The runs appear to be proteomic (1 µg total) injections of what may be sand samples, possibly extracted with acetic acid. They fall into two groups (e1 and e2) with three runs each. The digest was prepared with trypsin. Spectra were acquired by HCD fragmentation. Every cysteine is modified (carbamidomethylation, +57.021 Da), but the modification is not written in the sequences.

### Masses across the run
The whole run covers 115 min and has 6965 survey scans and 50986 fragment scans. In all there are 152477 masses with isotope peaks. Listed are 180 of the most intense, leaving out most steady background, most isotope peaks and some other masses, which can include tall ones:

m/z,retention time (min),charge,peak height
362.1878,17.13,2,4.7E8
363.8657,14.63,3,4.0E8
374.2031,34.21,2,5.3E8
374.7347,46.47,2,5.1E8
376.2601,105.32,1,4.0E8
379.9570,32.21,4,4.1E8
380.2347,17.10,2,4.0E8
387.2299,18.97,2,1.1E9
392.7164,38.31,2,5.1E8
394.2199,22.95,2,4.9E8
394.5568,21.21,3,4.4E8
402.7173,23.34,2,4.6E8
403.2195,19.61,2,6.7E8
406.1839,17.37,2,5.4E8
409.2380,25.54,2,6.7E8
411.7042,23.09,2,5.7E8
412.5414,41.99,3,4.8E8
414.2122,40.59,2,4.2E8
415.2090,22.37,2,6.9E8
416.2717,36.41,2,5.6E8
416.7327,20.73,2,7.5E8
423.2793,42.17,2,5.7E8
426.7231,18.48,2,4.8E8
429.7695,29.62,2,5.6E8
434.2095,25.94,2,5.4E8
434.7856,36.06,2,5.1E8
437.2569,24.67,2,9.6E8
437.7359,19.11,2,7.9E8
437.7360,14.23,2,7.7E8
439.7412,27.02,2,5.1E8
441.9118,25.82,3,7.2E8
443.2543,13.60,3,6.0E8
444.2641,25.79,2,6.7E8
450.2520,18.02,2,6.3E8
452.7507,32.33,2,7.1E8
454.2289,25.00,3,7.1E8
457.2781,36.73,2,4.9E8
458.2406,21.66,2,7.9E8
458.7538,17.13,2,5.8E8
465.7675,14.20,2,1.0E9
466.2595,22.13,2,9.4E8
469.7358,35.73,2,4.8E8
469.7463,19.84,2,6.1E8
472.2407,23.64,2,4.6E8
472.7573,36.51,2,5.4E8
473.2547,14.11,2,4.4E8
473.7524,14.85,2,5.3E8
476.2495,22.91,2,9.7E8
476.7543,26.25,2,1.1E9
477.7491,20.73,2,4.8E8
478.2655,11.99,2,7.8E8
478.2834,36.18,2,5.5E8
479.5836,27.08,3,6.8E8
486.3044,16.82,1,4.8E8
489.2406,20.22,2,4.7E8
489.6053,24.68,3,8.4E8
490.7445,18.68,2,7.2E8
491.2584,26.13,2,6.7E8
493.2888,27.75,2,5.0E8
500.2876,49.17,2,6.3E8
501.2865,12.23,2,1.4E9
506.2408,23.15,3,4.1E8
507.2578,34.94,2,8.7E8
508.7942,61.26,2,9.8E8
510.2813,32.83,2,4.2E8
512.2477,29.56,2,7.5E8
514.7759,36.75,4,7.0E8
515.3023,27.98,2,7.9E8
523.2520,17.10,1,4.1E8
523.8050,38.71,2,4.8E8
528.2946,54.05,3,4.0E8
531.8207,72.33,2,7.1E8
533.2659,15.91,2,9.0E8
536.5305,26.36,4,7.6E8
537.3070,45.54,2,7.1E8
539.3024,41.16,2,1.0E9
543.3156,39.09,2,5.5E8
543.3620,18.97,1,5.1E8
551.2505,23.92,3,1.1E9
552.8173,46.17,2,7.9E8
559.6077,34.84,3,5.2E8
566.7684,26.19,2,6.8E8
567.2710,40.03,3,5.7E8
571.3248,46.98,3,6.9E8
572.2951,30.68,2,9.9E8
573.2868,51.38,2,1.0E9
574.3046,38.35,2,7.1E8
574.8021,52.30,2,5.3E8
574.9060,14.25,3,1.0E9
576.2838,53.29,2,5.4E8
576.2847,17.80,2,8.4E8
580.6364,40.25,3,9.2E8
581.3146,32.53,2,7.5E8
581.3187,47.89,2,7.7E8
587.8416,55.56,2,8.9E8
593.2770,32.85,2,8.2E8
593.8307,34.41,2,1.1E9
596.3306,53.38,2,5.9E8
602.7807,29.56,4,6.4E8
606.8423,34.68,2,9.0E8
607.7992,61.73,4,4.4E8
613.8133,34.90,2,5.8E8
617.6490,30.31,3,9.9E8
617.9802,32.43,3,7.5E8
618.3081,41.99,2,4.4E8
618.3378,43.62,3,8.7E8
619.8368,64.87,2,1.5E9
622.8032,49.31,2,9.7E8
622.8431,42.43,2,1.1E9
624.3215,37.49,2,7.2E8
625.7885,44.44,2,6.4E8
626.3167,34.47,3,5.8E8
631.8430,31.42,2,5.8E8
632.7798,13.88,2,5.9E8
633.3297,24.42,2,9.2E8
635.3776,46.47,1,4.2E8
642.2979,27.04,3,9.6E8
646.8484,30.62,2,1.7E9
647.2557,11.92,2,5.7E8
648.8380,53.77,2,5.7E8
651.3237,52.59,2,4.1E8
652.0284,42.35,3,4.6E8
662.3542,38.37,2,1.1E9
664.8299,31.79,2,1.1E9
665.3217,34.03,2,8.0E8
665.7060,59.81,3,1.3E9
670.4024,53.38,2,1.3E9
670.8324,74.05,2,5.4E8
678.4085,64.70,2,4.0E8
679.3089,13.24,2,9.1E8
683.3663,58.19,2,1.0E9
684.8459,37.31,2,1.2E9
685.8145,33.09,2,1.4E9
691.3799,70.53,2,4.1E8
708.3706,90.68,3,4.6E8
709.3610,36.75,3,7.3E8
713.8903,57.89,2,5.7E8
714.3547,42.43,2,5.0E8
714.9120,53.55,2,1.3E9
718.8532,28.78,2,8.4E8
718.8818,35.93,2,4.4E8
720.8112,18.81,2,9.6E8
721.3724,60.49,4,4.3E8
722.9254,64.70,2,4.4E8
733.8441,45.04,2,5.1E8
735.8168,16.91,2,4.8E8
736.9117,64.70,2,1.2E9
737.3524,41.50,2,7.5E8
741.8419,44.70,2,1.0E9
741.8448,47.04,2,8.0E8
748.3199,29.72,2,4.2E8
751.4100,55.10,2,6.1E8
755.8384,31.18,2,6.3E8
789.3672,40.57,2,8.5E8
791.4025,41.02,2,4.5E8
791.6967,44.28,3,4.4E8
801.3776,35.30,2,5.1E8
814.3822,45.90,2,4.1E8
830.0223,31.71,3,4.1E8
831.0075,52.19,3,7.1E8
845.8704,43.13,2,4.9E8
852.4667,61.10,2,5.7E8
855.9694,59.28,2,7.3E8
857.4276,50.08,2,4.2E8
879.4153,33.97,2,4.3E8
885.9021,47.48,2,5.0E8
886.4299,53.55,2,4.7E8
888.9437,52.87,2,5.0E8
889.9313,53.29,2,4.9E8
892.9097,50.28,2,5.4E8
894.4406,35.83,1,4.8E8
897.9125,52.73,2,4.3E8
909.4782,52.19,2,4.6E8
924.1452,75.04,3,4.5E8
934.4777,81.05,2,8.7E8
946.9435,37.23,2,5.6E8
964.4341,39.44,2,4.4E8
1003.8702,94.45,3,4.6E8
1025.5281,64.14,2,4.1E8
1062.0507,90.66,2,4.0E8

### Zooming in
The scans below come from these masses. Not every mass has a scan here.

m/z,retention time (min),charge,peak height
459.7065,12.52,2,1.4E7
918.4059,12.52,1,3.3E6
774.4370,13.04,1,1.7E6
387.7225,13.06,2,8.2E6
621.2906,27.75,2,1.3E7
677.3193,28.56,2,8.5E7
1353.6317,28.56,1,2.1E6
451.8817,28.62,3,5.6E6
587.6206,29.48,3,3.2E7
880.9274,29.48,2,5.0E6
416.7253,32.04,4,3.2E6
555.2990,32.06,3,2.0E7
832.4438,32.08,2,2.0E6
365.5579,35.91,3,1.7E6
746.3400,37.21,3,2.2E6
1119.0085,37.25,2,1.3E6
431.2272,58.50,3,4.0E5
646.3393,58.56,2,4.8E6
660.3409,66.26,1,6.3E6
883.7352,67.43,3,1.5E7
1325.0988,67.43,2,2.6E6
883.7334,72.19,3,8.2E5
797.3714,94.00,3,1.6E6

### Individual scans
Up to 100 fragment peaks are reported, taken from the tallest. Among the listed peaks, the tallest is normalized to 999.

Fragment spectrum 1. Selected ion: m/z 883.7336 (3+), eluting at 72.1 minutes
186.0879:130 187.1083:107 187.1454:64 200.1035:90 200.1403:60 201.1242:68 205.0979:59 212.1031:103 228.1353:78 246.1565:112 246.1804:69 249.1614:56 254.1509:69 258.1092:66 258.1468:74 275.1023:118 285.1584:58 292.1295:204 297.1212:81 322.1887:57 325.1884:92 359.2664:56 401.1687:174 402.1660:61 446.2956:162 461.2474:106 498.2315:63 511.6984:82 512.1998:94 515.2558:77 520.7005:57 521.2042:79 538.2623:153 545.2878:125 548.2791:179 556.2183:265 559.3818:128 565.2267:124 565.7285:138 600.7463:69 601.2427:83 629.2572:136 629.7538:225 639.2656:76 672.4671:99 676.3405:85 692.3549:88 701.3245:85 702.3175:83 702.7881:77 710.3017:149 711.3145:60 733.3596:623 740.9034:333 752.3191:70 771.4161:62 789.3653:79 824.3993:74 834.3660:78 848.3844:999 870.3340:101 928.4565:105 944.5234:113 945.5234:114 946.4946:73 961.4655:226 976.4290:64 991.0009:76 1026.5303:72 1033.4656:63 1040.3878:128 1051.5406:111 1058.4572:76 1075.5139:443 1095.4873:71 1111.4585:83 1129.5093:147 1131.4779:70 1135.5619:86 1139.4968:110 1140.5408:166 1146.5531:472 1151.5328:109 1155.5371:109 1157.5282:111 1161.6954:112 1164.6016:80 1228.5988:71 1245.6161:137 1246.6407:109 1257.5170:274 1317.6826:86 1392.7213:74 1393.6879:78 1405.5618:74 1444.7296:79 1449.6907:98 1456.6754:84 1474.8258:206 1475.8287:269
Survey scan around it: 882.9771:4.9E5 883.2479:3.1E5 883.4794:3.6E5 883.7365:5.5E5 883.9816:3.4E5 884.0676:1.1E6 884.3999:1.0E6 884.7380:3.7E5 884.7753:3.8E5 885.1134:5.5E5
Annotated peaks: 246.1565 [y2], 461.2474 [y4], 548.2791 [y5], 676.3405 [y6], 733.3596 [y7], 848.3844 [y8], 961.4655 [y9], 1075.5139 [y10], 538.2623 [y10++], 1146.5531 [y11], 1245.6161 [y12], 1449.6907 [y14], 639.2656 [b5], 710.3017 [b6], 870.3340 [b7], 1257.5170 [b12], 1129.5093 [y11-NH3], 1228.5988 [y12-NH3], 1040.3878 [b9-H2O], 200.1035 [int. AAG], 285.1584 [int. VAN]
Top hit: FPSCFACSTAAGFVANIDGQSTNAR
How sure: firm, 99%

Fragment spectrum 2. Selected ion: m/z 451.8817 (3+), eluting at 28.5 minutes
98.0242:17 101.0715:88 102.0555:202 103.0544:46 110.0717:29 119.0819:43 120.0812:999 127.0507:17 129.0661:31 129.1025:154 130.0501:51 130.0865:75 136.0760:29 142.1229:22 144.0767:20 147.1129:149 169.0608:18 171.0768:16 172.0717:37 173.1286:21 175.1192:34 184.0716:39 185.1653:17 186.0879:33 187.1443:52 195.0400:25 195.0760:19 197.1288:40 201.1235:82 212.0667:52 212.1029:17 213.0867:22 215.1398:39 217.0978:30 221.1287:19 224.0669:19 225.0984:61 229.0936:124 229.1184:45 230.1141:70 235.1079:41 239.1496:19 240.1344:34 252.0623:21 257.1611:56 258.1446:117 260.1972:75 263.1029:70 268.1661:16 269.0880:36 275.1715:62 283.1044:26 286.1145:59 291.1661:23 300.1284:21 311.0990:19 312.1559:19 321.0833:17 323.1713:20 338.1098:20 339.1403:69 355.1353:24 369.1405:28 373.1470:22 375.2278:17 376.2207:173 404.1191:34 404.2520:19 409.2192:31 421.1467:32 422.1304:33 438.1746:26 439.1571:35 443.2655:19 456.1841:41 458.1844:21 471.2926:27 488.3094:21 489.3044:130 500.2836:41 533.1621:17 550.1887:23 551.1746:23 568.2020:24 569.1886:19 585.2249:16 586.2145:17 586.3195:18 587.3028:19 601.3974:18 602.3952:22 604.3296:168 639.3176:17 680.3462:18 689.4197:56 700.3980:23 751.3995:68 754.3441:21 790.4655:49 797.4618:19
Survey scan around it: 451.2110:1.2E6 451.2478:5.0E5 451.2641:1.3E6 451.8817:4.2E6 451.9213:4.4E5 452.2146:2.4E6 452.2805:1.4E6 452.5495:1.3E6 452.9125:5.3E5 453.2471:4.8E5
Annotated peaks: 147.1129 [y1], 275.1715 [y2], 376.2207 [y3], 489.3044 [y4], 604.3296 [y5], 751.3995 [y6], 229.0936 [b2], 286.1145 [b3], 373.1470 [b4], 129.1025 [y1-H2O], 130.0865 [y1-NH3], 257.1611 [y2-H2O], 258.1446 [y2-NH3], 471.2926 [y4-H2O], 586.3195 [y5-H2O], 587.3028 [y5-NH3], 212.0667 [b2-NH3], 269.0880 [b3-NH3], 355.1353 [b4-H2O], 456.1841 [b5-H2O], 585.2249 [b6-H2O], 586.2145 [b6-NH3], 144.0767 [int. NG-CO], 172.0717 [int. NG], 187.1443 [int. LT-CO], 197.1288 [int. LT-H2O], 201.1235 [int. DL-CO], 212.1029 [int. TQ-H2O], 215.1398 [int. LT], 229.1184 [int. DL], 230.1141 [int. TQ], 235.1079 [int. FD-CO], 263.1029 [int. FD], 101.0715 [immonium Q], 102.0555 [immonium E], 120.0812 [immonium F]
Top hit: NNGSTEFDLTQK
How sure: firm, 99%

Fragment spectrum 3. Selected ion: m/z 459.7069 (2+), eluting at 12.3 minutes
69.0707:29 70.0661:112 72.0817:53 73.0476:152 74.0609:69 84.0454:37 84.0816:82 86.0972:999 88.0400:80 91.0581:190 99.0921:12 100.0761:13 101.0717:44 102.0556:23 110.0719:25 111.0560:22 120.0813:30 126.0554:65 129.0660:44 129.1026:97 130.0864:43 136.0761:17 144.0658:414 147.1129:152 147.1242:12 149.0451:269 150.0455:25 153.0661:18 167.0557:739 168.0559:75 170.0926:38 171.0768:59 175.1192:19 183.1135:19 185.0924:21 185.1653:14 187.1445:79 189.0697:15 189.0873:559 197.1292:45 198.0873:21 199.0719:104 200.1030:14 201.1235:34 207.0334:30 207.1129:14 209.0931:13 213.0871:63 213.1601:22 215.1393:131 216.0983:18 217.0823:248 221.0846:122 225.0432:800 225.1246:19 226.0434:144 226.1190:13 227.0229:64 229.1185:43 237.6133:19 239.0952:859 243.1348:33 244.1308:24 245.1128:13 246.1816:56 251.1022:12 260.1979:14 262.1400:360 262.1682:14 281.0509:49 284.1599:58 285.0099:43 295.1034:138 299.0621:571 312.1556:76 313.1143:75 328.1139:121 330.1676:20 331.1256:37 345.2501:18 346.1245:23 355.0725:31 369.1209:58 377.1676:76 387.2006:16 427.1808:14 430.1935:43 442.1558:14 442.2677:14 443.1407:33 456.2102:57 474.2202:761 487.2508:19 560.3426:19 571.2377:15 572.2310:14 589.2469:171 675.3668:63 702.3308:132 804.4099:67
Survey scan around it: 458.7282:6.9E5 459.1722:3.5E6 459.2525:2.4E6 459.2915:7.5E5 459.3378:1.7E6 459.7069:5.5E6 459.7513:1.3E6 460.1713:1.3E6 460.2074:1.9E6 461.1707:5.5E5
Annotated peaks: 147.1129 [y1], 262.1400 [y2], 377.1676 [y3], 474.2202 [y4], 237.6133 [y4++], 589.2469 [y5], 702.3308 [y6], 217.0823 [b2], 330.1676 [b3], 129.1026 [y1-H2O], 130.0864 [y1-NH3], 244.1308 [y2-H2O], 245.1128 [y2-NH3], 456.2102 [y4-H2O], 571.2377 [y5-H2O], 199.0719 [b2-H2O], 312.1556 [b3-H2O], 427.1808 [b4-H2O], 88.0400 [a1], 189.0873 [a2], 328.1139 [int. DPD], 443.1407 [int. DPDD], 70.0661 [immonium P], 74.0609 [immonium T], 84.0816 [immonium K-NH3], 86.0972 [immonium L/I]
Top hit: DTLDPDDK
How sure: firm, 99%

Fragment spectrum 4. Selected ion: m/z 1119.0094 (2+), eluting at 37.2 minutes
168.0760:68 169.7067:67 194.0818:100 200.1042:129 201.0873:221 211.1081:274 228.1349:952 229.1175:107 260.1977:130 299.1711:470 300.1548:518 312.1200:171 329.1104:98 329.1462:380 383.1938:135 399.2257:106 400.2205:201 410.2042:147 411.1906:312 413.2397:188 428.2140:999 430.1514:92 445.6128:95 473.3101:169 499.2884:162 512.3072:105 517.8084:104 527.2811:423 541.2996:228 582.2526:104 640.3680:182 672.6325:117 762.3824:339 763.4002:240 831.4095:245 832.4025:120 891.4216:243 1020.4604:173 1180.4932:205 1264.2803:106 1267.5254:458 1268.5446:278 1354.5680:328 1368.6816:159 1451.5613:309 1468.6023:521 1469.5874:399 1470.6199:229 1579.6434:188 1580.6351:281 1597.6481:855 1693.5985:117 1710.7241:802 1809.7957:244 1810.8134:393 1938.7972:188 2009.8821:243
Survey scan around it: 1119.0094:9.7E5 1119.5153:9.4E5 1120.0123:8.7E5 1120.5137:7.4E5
Annotated peaks: 260.1977 [y2], 473.3101 [y4], 762.3824 [y6], 891.4216 [y7], 1020.4604 [y8], 1180.4932 [y9], 1267.5254 [y10], 1354.5680 [y11], 1468.6023 [y12], 1597.6481 [y13], 1710.7241 [y14], 1809.7957 [y15], 2009.8821 [y17], 228.1349 [b2], 299.1711 [b3], 428.2140 [b4], 527.2811 [b5], 640.3680 [b6], 1451.5613 [y12-NH3], 1579.6434 [y13-H2O], 1580.6351 [y13-NH3], 211.1081 [b2-NH3], 410.2042 [b4-H2O], 411.1906 [b4-NH3], 400.2205 [a4], 499.2884 [a5], 200.1042 [int. QA], 201.0873 [int. AE], 229.1175 [int. EV], 300.1548 [int. AEV], 329.1462 [int. QAE], 413.2397 [int. AEVI], 1810.8134 [y15 isotope]
Top hit: VQAEVIENSSCEECENVIK
How sure: firm, 99%

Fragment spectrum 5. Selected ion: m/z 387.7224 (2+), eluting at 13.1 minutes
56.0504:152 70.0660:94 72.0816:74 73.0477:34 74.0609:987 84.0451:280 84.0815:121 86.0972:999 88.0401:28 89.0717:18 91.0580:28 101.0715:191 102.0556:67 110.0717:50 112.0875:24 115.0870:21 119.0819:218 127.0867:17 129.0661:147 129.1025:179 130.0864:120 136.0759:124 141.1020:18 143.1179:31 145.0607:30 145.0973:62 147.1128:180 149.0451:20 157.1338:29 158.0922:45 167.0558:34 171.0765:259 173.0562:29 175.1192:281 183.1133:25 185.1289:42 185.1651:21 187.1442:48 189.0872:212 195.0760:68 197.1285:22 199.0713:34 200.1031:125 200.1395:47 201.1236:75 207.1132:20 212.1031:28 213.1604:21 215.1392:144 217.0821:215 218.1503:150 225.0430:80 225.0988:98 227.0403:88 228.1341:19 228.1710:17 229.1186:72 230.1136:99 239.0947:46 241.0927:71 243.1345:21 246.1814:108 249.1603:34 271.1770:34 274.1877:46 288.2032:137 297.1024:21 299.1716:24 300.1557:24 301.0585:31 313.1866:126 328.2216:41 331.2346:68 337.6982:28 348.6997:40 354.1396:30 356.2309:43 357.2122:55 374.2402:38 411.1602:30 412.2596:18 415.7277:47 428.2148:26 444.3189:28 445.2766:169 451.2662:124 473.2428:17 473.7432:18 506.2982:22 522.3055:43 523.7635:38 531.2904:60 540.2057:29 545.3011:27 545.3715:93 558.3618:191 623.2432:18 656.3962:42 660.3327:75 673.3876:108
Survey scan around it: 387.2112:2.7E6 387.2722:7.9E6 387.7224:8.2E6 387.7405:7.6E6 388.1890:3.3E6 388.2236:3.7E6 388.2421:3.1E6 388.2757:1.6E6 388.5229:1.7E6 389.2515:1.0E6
Annotated peaks: 147.1128 [y1], 246.1814 [y2], 374.2402 [y3], 445.2766 [y4], 558.3618 [y5], 673.3876 [y6], 217.0821 [b2], 129.1025 [y1-H2O], 130.0864 [y1-NH3], 228.1710 [y2-H2O], 356.2309 [y3-H2O], 357.2122 [y3-NH3], 199.0713 [b2-H2O], 74.0609 [a1], 189.0872 [a2], 299.1716 [int. AQV], 300.1557 [int. DLA], 313.1866 [int. LAQ], 428.2148 [int. DLAQ], 72.0816 [immonium V], 84.0451 [immonium Q-NH3], 84.0815 [immonium K-NH3], 86.0972 [immonium L/I], 88.0401 [immonium D], 101.0715 [immonium Q]
Top hit: TDLAQVK
How sure: firm, 99%

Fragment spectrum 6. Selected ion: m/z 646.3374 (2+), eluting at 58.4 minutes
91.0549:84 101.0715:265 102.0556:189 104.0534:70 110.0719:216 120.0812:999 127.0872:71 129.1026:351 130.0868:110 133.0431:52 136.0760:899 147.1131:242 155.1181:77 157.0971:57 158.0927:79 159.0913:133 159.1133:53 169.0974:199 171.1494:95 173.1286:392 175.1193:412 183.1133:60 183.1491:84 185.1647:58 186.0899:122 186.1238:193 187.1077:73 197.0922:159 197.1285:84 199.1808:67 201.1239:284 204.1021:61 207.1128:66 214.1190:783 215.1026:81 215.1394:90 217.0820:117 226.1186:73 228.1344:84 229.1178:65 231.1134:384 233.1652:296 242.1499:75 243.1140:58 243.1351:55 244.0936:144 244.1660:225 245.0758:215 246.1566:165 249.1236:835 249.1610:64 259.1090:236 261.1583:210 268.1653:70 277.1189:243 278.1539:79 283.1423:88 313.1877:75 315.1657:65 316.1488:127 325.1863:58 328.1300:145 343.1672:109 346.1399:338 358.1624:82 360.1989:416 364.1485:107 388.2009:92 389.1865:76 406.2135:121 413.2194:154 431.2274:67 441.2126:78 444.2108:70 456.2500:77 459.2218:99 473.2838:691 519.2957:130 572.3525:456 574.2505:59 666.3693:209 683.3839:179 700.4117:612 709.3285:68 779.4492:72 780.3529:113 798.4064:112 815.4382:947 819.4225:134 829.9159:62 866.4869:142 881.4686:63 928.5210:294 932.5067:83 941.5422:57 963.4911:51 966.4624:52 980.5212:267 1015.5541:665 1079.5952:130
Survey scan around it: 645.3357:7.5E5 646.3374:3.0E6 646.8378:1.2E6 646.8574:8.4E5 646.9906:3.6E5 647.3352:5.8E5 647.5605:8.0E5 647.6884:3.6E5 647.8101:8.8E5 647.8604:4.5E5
Annotated peaks: 175.1193 [y1], 246.1566 [y2], 360.1989 [y3], 473.2838 [y4], 572.3525 [y5], 700.4117 [y6], 815.4382 [y7], 928.5210 [y8], 1015.5541 [y9], 277.1189 [b2], 364.1485 [b3], 158.0927 [y1-NH3], 683.3839 [y6-NH3], 798.4064 [y7-NH3], 259.1090 [b2-H2O], 346.1399 [b3-H2O], 459.2218 [b4-H2O], 574.2505 [b5-H2O], 102.0556 [a1], 249.1236 [a2], 173.1286 [int. SL-CO], 183.1133 [int. SL-H2O], 201.1239 [int. SL], 228.1344 [int. QV], 229.1178 [int. LD], 244.0936 [int. DQ], 316.1488 [int. SLD], 444.2108 [int. SLDQ], 101.0715 [immonium Q], 120.0812 [immonium F]
Top hit: EFSLDQVINAR
How sure: firm, 99%

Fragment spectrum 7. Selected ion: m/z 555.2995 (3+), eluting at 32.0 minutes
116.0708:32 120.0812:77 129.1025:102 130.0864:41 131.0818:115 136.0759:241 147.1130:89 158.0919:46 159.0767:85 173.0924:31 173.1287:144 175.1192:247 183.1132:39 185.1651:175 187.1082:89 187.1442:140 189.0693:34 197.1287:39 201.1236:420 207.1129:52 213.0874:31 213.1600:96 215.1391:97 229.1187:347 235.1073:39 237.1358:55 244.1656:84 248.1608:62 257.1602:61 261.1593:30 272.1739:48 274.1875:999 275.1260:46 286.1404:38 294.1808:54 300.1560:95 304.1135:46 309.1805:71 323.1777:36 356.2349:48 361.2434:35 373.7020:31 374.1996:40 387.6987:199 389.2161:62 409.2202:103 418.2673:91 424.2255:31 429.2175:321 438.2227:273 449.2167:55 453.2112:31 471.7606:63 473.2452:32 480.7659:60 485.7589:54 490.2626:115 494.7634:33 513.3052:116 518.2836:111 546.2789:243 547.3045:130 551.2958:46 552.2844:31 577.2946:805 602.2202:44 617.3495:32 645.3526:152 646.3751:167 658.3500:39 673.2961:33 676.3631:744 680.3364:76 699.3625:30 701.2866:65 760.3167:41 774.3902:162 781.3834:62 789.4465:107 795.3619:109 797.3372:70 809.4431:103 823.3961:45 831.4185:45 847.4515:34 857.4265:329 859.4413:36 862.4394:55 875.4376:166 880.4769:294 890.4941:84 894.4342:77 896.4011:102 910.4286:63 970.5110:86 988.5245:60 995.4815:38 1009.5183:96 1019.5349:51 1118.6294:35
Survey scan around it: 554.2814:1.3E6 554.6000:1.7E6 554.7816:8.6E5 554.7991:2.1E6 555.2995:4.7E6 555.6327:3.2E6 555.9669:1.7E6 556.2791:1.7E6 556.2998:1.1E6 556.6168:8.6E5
Annotated peaks: 175.1192 [y1], 274.1875 [y2], 389.2161 [y3], 490.2626 [y4], 577.2946 [y5], 676.3631 [y6], 789.4465 [y7], 890.4941 [y8], 1019.5349 [y9], 159.0767 [b2], 409.2202 [b4], 546.2789 [b5], 645.3526 [b6], 323.1777 [b6++], 774.3902 [b7], 387.6987 [b7++], 875.4376 [b8], 438.2227 [b8++], 988.5245 [b9], 494.7634 [b9++], 158.0919 [y1-NH3], 257.1602 [y2-NH3], 658.3500 [y6-H2O], 551.2958 [y10-NH3++], 857.4265 [b8-H2O], 429.2175 [b8-H2O++], 970.5110 [b9-H2O], 485.7589 [b9-H2O++], 131.0818 [a2], 244.1656 [a3], 518.2836 [a5], 617.3495 [a6], 185.1651 [int. IV-CO], 187.1082 [int. VS], 187.1442 [int. TI-CO], 197.1287 [int. TI-H2O], 201.1236 [int. VE-CO], 213.1600 [int. IV], 215.1391 [int. TI], 229.1187 [int. VE], 237.1358 [int. HV], 275.1260 [int. HH], 304.1135 [int. STD]
Top hit: SALHHVETIVSTDVR
How sure: firm, 99%

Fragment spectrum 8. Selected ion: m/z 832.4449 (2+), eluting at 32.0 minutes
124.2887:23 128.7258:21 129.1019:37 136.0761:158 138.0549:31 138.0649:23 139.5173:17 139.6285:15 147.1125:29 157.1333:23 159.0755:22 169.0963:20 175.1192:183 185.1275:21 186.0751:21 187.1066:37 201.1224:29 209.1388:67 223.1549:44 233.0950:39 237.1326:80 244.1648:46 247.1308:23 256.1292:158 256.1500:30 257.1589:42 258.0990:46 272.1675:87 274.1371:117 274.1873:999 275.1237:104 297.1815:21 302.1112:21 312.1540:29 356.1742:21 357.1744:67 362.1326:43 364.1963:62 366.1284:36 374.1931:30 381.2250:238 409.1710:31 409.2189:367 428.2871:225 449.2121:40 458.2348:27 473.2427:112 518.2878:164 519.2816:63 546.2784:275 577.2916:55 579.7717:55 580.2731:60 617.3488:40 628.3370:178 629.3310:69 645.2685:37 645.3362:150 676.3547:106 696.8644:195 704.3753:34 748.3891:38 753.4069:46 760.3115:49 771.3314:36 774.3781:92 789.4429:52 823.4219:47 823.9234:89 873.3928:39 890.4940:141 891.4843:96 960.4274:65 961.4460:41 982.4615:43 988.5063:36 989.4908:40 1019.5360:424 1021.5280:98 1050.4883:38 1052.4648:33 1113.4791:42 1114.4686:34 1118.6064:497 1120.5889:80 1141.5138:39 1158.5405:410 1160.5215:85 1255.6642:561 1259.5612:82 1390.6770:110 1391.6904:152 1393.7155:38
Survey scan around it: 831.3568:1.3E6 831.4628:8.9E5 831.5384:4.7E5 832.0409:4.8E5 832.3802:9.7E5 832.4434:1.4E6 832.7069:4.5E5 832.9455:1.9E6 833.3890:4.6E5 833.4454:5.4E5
Same neutral mass as scan 7, at another charge and at about the same time. The peaks in common include scan 7's b9, y1, y2, y5, y6, y7, y8 and y9.
Annotated peaks: 175.1192 [y1], 274.1873 [y2], 577.2916 [y5], 676.3547 [y6], 789.4429 [y7], 890.4940 [y8], 1019.5360 [y9], 1118.6064 [y10], 1255.6642 [y11], 628.3370 [y11++], 696.8644 [y12++], 753.4069 [y13++], 159.0755 [b2], 409.2189 [b4], 546.2784 [b5], 645.3362 [b6], 774.3781 [b7], 988.5063 [b9], 1390.6770 [b13], 257.1589 [y2-NH3], 473.2427 [y4-NH3], 629.3310 [b12-H2O++], 244.1648 [a3], 381.2250 [a4], 617.3488 [a6], 823.4219 [p-H2O++], 823.9234 [p-NH3++], 157.1333 [int. AL-CO], 169.0963 [int. VS-H2O], 185.1275 [int. AL], 187.1066 [int. VS], 209.1388 [int. HV-CO], 237.1326 [int. HV], 247.1308 [int. HH-CO], 275.1237 [int. HH], 374.1931 [int. HHV], 1391.6904 [b13 isotope]
Top hit: SALHHVETIVSTDVR
How sure: firm, 99%

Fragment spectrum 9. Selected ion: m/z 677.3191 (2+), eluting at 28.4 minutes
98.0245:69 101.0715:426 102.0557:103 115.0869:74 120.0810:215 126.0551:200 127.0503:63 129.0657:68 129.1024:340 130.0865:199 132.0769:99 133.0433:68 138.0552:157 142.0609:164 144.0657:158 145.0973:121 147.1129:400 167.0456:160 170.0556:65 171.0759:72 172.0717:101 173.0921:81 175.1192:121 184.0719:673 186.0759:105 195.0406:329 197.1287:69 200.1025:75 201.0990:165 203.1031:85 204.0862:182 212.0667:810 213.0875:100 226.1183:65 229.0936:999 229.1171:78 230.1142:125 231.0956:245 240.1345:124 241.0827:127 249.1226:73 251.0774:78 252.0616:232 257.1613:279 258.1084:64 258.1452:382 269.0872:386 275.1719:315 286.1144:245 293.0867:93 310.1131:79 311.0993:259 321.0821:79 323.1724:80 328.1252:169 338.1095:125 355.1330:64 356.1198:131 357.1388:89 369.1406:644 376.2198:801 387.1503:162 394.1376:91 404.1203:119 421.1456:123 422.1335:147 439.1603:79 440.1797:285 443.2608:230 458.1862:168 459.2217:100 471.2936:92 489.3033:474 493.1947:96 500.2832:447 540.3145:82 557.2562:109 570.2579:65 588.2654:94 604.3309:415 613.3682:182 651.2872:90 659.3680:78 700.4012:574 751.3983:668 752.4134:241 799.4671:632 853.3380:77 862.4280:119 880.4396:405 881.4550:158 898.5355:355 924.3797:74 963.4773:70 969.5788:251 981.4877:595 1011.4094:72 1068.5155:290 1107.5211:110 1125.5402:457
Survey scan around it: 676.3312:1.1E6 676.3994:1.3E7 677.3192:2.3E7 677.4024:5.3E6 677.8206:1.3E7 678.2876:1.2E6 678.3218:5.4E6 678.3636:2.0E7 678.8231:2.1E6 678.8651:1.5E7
The same neutral mass as scan 2, in a different charge state and at about the same time. The peaks in common include that scan's b2, b3, y1, y2, y3, y4, y5 and y6.
Annotated peaks: 147.1129 [y1], 275.1719 [y2], 376.2198 [y3], 489.3033 [y4], 604.3309 [y5], 751.3983 [y6], 880.4396 [y7], 981.4877 [y8], 1068.5155 [y9], 1125.5402 [y10], 229.0936 [b2], 286.1144 [b3], 129.1024 [y1-H2O], 130.0865 [y1-NH3], 257.1613 [y2-H2O], 258.1452 [y2-NH3], 471.2936 [y4-H2O], 862.4280 [y7-H2O], 963.4773 [y8-H2O], 1107.5211 [y10-H2O], 212.0667 [b2-NH3], 269.0872 [b3-NH3], 355.1330 [b4-H2O], 356.1198 [b4-NH3], 201.0990 [a2], 172.0717 [int. NG], 203.1031 [int. TE-CO], 213.0875 [int. TE-H2O], 229.1171 [int. DL], 230.1142 [int. TQ], 231.0956 [int. TE], 493.1947 [int. TEFD], 101.0715 [immonium Q], 102.0557 [immonium E], 120.0810 [immonium F]
Top hit: NNGSTEFDLTQK
How sure: firm, 99%

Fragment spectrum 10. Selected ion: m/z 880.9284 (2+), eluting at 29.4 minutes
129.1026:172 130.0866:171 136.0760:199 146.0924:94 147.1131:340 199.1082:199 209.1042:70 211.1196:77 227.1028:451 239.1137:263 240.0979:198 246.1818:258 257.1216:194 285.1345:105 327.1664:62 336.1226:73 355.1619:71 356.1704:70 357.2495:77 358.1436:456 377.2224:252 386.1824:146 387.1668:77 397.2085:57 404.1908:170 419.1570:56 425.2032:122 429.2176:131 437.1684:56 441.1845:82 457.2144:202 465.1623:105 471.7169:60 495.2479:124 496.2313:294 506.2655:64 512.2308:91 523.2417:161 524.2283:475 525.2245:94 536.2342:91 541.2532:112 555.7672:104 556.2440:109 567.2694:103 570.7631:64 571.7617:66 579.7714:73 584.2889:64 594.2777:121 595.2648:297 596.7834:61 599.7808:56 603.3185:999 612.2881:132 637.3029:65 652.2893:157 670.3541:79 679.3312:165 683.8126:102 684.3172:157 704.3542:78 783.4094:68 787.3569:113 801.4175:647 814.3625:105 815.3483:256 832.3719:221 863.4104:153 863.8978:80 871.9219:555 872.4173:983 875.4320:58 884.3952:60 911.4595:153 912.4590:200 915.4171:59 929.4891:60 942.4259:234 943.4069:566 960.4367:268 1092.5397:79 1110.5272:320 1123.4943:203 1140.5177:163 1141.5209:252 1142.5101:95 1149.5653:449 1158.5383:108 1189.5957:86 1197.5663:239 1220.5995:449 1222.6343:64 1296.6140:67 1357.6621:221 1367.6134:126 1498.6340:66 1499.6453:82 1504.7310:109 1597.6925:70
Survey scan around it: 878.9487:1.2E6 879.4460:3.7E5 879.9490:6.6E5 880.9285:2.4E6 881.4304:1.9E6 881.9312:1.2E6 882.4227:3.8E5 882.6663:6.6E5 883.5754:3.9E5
Annotated peaks: 147.1131 [y1], 246.1818 [y2], 377.2224 [y3], 506.2655 [y4], 603.3185 [y5], 801.4175 [y7], 929.4891 [y8], 1092.5397 [y9], 1149.5653 [y10], 1220.5995 [y11], 1357.6621 [y12], 679.3312 [y12++], 1504.7310 [y13], 257.1216 [b2], 404.1908 [b3], 541.2532 [b4], 612.2881 [b5], 832.3719 [b7], 960.4367 [b8], 1158.5383 [b10], 579.7714 [b10++], 129.1026 [y1-H2O], 130.0866 [y1-NH3], 783.4094 [y7-H2O], 911.4595 [y8-H2O], 912.4590 [y8-NH3], 239.1137 [b2-H2O], 240.0979 [b2-NH3], 386.1824 [b3-H2O], 387.1668 [b3-NH3], 523.2417 [b4-H2O], 524.2283 [b4-NH3], 594.2777 [b5-H2O], 595.2648 [b5-NH3], 652.2893 [b6-NH3], 814.3625 [b7-H2O], 815.3483 [b7-NH3], 942.4259 [b8-H2O], 943.4069 [b8-NH3], 471.7169 [b8-H2O++], 1140.5177 [b10-H2O], 1141.5209 [b10-NH3], 570.7631 [b10-H2O++], 1367.6134 [b12-NH3], 683.8126 [b12-H2O++], 1498.6340 [b13-NH3], 871.9219 [p-H2O++], 872.4173 [p-NH3++], 199.1082 [int. PT], 209.1042 [int. HA], 227.1028 [int. PE], 285.1345 [int. FH], 327.1664 [int. QPT], 356.1704 [int. FHA], 358.1436 [int. PEM], 425.2032 [int. PTPE], 457.2144 [int. PEMV], 556.2440 [int. PTPEM], 136.0760 [immonium Y], 684.3172 [b12-H2O++ isotope], 1499.6453 [b13-NH3 isotope]
Top hit: QQFHAGYQPTPEMVK
How sure: firm, 99%

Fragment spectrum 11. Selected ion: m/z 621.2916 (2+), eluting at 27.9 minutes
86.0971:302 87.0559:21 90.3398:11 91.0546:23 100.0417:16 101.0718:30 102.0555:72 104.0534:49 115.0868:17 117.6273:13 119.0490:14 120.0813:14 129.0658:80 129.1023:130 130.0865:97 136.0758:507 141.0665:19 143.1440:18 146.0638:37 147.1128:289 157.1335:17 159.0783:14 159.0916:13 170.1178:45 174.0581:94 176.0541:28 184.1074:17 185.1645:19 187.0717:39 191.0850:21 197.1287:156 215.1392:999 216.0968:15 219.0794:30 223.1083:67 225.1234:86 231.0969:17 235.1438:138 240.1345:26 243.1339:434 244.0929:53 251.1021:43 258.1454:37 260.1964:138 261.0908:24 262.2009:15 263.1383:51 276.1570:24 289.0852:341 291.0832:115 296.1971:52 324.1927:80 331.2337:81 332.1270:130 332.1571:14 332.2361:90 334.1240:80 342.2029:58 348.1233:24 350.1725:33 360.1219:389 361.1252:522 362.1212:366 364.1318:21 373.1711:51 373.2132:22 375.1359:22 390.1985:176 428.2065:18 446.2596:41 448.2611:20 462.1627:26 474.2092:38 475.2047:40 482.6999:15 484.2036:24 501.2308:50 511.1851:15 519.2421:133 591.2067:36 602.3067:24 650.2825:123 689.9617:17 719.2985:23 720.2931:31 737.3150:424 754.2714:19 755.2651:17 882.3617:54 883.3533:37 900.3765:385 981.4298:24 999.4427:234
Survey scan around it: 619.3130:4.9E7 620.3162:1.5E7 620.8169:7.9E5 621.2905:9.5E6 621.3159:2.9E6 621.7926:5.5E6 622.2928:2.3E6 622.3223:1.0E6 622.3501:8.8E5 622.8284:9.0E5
Annotated peaks: 147.1128 [y1], 276.1570 [y2], 390.1985 [y3], 519.2421 [y4], 650.2825 [y5], 737.3150 [y6], 900.3765 [y7], 999.4427 [y8], 243.1339 [b2], 342.2029 [b3], 129.1023 [y1-H2O], 130.0865 [y1-NH3], 258.1454 [y2-H2O], 373.1711 [y3-NH3], 501.2308 [y4-H2O], 719.2985 [y6-H2O], 720.2931 [y6-NH3], 882.3617 [y7-H2O], 883.3533 [y7-NH3], 981.4298 [y8-H2O], 225.1234 [b2-H2O], 324.1927 [b3-H2O], 102.0555 [a1], 215.1392 [a2], 191.0850 [int. SM-CO], 216.0968 [int. EN-CO], 219.0794 [int. SM], 223.1083 [int. YS-CO], 235.1438 [int. VY-CO], 244.0929 [int. EN], 251.1021 [int. YS], 261.0908 [int. ME], 263.1383 [int. VY], 348.1233 [int. SME], 350.1725 [int. VYS], 375.1359 [int. MEN], 462.1627 [int. SMEN], 511.1851 [int. YSME], 86.0971 [immonium L/I], 87.0559 [immonium N], 104.0534 [immonium M], 136.0758 [immonium Y]
Top hit: EIVYSMENEK
How sure: firm, 99%

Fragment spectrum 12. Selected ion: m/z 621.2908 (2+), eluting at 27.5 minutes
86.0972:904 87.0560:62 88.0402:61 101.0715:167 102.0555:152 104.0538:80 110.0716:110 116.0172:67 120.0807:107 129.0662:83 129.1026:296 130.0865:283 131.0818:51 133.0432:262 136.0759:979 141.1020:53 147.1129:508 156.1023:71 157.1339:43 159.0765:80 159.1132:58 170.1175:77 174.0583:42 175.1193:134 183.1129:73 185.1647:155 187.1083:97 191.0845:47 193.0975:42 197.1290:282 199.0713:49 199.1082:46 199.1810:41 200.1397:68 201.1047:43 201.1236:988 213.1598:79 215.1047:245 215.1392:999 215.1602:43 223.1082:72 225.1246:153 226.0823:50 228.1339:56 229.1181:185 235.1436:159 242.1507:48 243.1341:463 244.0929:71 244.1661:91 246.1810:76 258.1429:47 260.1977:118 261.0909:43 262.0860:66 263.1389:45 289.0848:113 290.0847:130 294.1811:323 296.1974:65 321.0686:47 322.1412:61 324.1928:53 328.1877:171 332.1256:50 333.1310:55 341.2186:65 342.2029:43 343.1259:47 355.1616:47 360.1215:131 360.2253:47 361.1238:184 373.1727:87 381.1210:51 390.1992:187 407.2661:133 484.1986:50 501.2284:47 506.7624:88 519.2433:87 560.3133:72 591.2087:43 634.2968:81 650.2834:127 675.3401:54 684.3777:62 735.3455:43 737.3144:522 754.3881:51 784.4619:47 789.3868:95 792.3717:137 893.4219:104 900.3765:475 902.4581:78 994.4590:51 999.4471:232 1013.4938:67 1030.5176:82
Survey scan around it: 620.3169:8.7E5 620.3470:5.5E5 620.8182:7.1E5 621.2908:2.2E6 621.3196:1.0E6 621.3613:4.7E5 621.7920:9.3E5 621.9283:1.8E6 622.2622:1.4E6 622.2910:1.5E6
The same precursor as scan 11 and at about the same time. The peaks in common include that scan's b3, y1, y3, y4, y5, y6, y7 and y8.
Annotated peaks: 147.1129 [y1], 390.1992 [y3], 519.2433 [y4], 650.2834 [y5], 737.3144 [y6], 900.3765 [y7], 999.4471 [y8], 243.1341 [b2], 342.2029 [b3], 129.1026 [y1-H2O], 130.0865 [y1-NH3], 258.1429 [y2-H2O], 373.1727 [y3-NH3], 501.2284 [y4-H2O], 225.1246 [b2-H2O], 324.1928 [b3-H2O], 102.0555 [a1], 215.1392 [a2], 185.1647 [int. IV-CO], 213.1598 [int. IV], 226.0823 [int. EN-H2O], 235.1436 [int. VY-CO], 244.0929 [int. EN], 261.0909 [int. ME], 263.1389 [int. VY], 86.0972 [immonium L/I], 87.0560 [immonium N], 104.0538 [immonium M], 136.0759 [immonium Y]
Top hit: EIVYSMENEK
How sure: firm, 99%

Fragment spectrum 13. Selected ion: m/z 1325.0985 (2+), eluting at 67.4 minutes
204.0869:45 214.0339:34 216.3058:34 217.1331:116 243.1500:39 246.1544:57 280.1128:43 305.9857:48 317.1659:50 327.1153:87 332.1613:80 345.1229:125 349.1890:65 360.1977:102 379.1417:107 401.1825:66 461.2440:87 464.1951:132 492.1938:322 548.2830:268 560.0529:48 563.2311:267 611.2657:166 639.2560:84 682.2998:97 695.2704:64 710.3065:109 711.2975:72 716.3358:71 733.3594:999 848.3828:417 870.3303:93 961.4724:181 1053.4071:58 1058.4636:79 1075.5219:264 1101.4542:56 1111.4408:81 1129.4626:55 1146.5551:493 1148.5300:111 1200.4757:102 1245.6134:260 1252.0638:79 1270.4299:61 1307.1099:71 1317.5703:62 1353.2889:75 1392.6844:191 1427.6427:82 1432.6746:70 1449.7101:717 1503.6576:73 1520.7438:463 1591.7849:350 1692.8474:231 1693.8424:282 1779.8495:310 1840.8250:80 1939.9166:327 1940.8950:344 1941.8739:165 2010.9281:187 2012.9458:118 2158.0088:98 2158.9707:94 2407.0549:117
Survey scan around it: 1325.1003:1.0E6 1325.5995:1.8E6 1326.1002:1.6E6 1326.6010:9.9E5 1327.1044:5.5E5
The same neutral mass as scan 1, at another charge, but 5 min earlier. Shared peaks include that scan's y5, y7, y8, y9, y10, y11, y12 and y14.
Annotated peaks: 246.1544 [y2], 360.1977 [y3], 461.2440 [y4], 548.2830 [y5], 733.3594 [y7], 848.3828 [y8], 961.4724 [y9], 1075.5219 [y10], 1146.5551 [y11], 1245.6134 [y12], 1392.6844 [y13], 1449.7101 [y14], 1520.7438 [y15], 1591.7849 [y16], 1692.8474 [y17], 1779.8495 [y18], 1939.9166 [y19], 2010.9281 [y20], 2158.0088 [y21], 332.1613 [b3], 492.1938 [b4], 639.2560 [b5], 710.3065 [b6], 870.3303 [b7], 1129.4626 [b10], 1200.4757 [b11], 1503.6576 [b14], 716.3358 [y7-NH3], 1432.6746 [y14-NH3], 1111.4408 [b10-H2O], 217.1331 [a2], 464.1951 [a4], 611.2657 [a5], 682.2998 [a6], 1101.4542 [a10], 327.1153 [int. PSC-H2O], 345.1229 [int. PSC], 379.1417 [int. CFA], 563.2311 [int. PSCFA], 1693.8424 [y17 isotope]
Top hit: FPSCFACSTAAGFVANIDGQSTNAR
How sure: firm, 99%

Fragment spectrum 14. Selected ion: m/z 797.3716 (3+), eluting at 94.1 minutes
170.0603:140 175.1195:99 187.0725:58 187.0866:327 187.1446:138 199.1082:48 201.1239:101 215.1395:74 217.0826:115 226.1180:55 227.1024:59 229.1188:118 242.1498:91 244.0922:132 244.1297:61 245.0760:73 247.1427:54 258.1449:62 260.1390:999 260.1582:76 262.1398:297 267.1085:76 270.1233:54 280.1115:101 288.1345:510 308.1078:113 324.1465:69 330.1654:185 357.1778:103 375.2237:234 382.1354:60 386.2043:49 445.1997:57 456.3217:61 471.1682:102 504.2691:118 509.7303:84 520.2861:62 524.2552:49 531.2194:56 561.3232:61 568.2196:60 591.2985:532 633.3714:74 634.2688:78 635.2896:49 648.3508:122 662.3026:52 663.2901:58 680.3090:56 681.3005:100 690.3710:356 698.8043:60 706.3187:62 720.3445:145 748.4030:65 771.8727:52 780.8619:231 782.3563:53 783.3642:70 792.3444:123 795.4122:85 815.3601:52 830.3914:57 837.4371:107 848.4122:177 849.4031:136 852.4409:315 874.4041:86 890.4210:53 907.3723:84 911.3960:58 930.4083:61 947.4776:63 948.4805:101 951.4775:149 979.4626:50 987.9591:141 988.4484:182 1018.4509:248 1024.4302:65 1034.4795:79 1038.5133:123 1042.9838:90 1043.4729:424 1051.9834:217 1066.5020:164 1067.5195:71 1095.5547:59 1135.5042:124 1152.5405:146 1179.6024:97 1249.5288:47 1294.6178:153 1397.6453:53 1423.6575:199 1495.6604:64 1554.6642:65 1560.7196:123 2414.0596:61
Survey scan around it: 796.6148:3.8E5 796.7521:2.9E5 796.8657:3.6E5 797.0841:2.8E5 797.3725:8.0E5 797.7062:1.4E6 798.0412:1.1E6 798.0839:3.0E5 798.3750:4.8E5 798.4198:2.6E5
Annotated peaks: 262.1398 [y2], 375.2237 [y3], 504.2691 [y4], 591.2985 [y5], 690.3710 [y6], 837.4371 [y7], 951.4775 [y8], 1066.5020 [y9], 1294.6178 [y11], 1423.6575 [y12], 1560.7196 [y13], 780.8619 [y13++], 987.9591 [y16++], 1051.9834 [y17++], 288.1345 [b2], 531.2194 [b4], 830.3914 [b6], 244.1297 [y2-H2O], 1042.9838 [y17-H2O++], 1043.4729 [y17-NH3++], 270.1233 [b2-H2O], 260.1390 [a2], 201.1239 [int. DL-CO], 217.0826 [int. SE], 229.1188 [int. DL], 244.0922 [int. QD], 245.0760 [int. ED], 247.1427 [int. FV], 267.1085 [int. HE], 324.1465 [int. WH], 330.1654 [int. SEL], 357.1778 [int. QDL], 382.1354 [int. HED], 568.2196 [int. WHED]
Top hit: TWQDLWHEDLDNFVSELDK
How sure: firm, 98%

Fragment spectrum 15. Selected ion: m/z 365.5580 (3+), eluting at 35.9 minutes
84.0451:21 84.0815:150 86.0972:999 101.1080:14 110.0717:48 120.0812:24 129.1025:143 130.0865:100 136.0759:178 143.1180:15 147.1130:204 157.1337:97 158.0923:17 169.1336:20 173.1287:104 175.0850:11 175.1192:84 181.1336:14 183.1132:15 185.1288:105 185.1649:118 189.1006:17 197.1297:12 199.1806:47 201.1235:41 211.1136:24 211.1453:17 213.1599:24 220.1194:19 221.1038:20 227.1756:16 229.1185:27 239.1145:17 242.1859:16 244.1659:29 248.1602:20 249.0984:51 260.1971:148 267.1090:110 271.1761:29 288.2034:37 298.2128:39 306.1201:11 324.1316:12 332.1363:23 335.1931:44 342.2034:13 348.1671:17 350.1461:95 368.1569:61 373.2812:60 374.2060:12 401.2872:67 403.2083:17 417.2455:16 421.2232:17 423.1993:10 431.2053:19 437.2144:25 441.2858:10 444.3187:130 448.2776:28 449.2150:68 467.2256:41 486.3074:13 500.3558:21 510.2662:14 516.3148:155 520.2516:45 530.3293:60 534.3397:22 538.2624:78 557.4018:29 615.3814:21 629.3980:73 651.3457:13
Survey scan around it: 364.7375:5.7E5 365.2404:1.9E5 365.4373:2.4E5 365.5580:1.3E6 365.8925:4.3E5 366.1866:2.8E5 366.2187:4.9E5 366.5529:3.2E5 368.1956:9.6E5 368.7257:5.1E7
Annotated peaks: 147.1130 [y1], 260.1971 [y2], 373.2812 [y3], 444.3187 [y4], 557.4018 [y5], 267.1090 [b2], 368.1569 [b3], 467.2256 [b4], 538.2624 [b5], 651.3457 [b6], 129.1025 [y1-H2O], 130.0865 [y1-NH3], 242.1859 [y2-H2O], 249.0984 [b2-H2O], 350.1461 [b3-H2O], 449.2150 [b4-H2O], 520.2516 [b5-H2O], 239.1145 [a2], 510.2662 [a5], 157.1337 [int. AL-CO], 173.1287 [int. TV-CO], 183.1132 [int. TV-H2O], 185.1288 [int. AL], 199.1806 [int. LL-CO], 201.1235 [int. TV], 227.1756 [int. LL], 298.2128 [int. LAL], 84.0451 [immonium E-H2O], 84.0815 [immonium K-NH3], 86.0972 [immonium L/I], 101.1080 [immonium K], 110.0717 [immonium H]
Top hit: EHTVALALLK
How sure: firm, 99%

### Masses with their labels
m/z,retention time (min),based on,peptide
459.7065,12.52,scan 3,DTLDPDDK
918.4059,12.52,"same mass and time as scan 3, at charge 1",DTLDPDDK
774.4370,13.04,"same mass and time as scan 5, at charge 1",TDLAQVK
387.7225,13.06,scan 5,TDLAQVK
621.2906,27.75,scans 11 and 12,EIVYSMENEK
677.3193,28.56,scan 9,NNGSTEFDLTQK
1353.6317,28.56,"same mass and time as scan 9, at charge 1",NNGSTEFDLTQK
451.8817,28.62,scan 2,NNGSTEFDLTQK
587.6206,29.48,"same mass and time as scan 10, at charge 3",QQFHAGYQPTPEMVK
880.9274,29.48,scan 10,QQFHAGYQPTPEMVK
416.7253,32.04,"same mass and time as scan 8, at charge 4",SALHHVETIVSTDVR
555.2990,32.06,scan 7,SALHHVETIVSTDVR
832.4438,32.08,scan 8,SALHHVETIVSTDVR
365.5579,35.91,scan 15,EHTVALALLK
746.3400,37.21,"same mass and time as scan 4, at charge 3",VQAEVIENSSCEECENVIK
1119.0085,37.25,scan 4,VQAEVIENSSCEECENVIK
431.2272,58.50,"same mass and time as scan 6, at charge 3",EFSLDQVINAR
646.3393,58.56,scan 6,EFSLDQVINAR
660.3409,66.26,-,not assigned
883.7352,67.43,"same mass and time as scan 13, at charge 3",FPSCFACSTAAGFVANIDGQSTNAR
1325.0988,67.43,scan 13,FPSCFACSTAAGFVANIDGQSTNAR
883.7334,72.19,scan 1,FPSCFACSTAAGFVANIDGQSTNAR
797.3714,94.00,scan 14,TWQDLWHEDLDNFVSELDK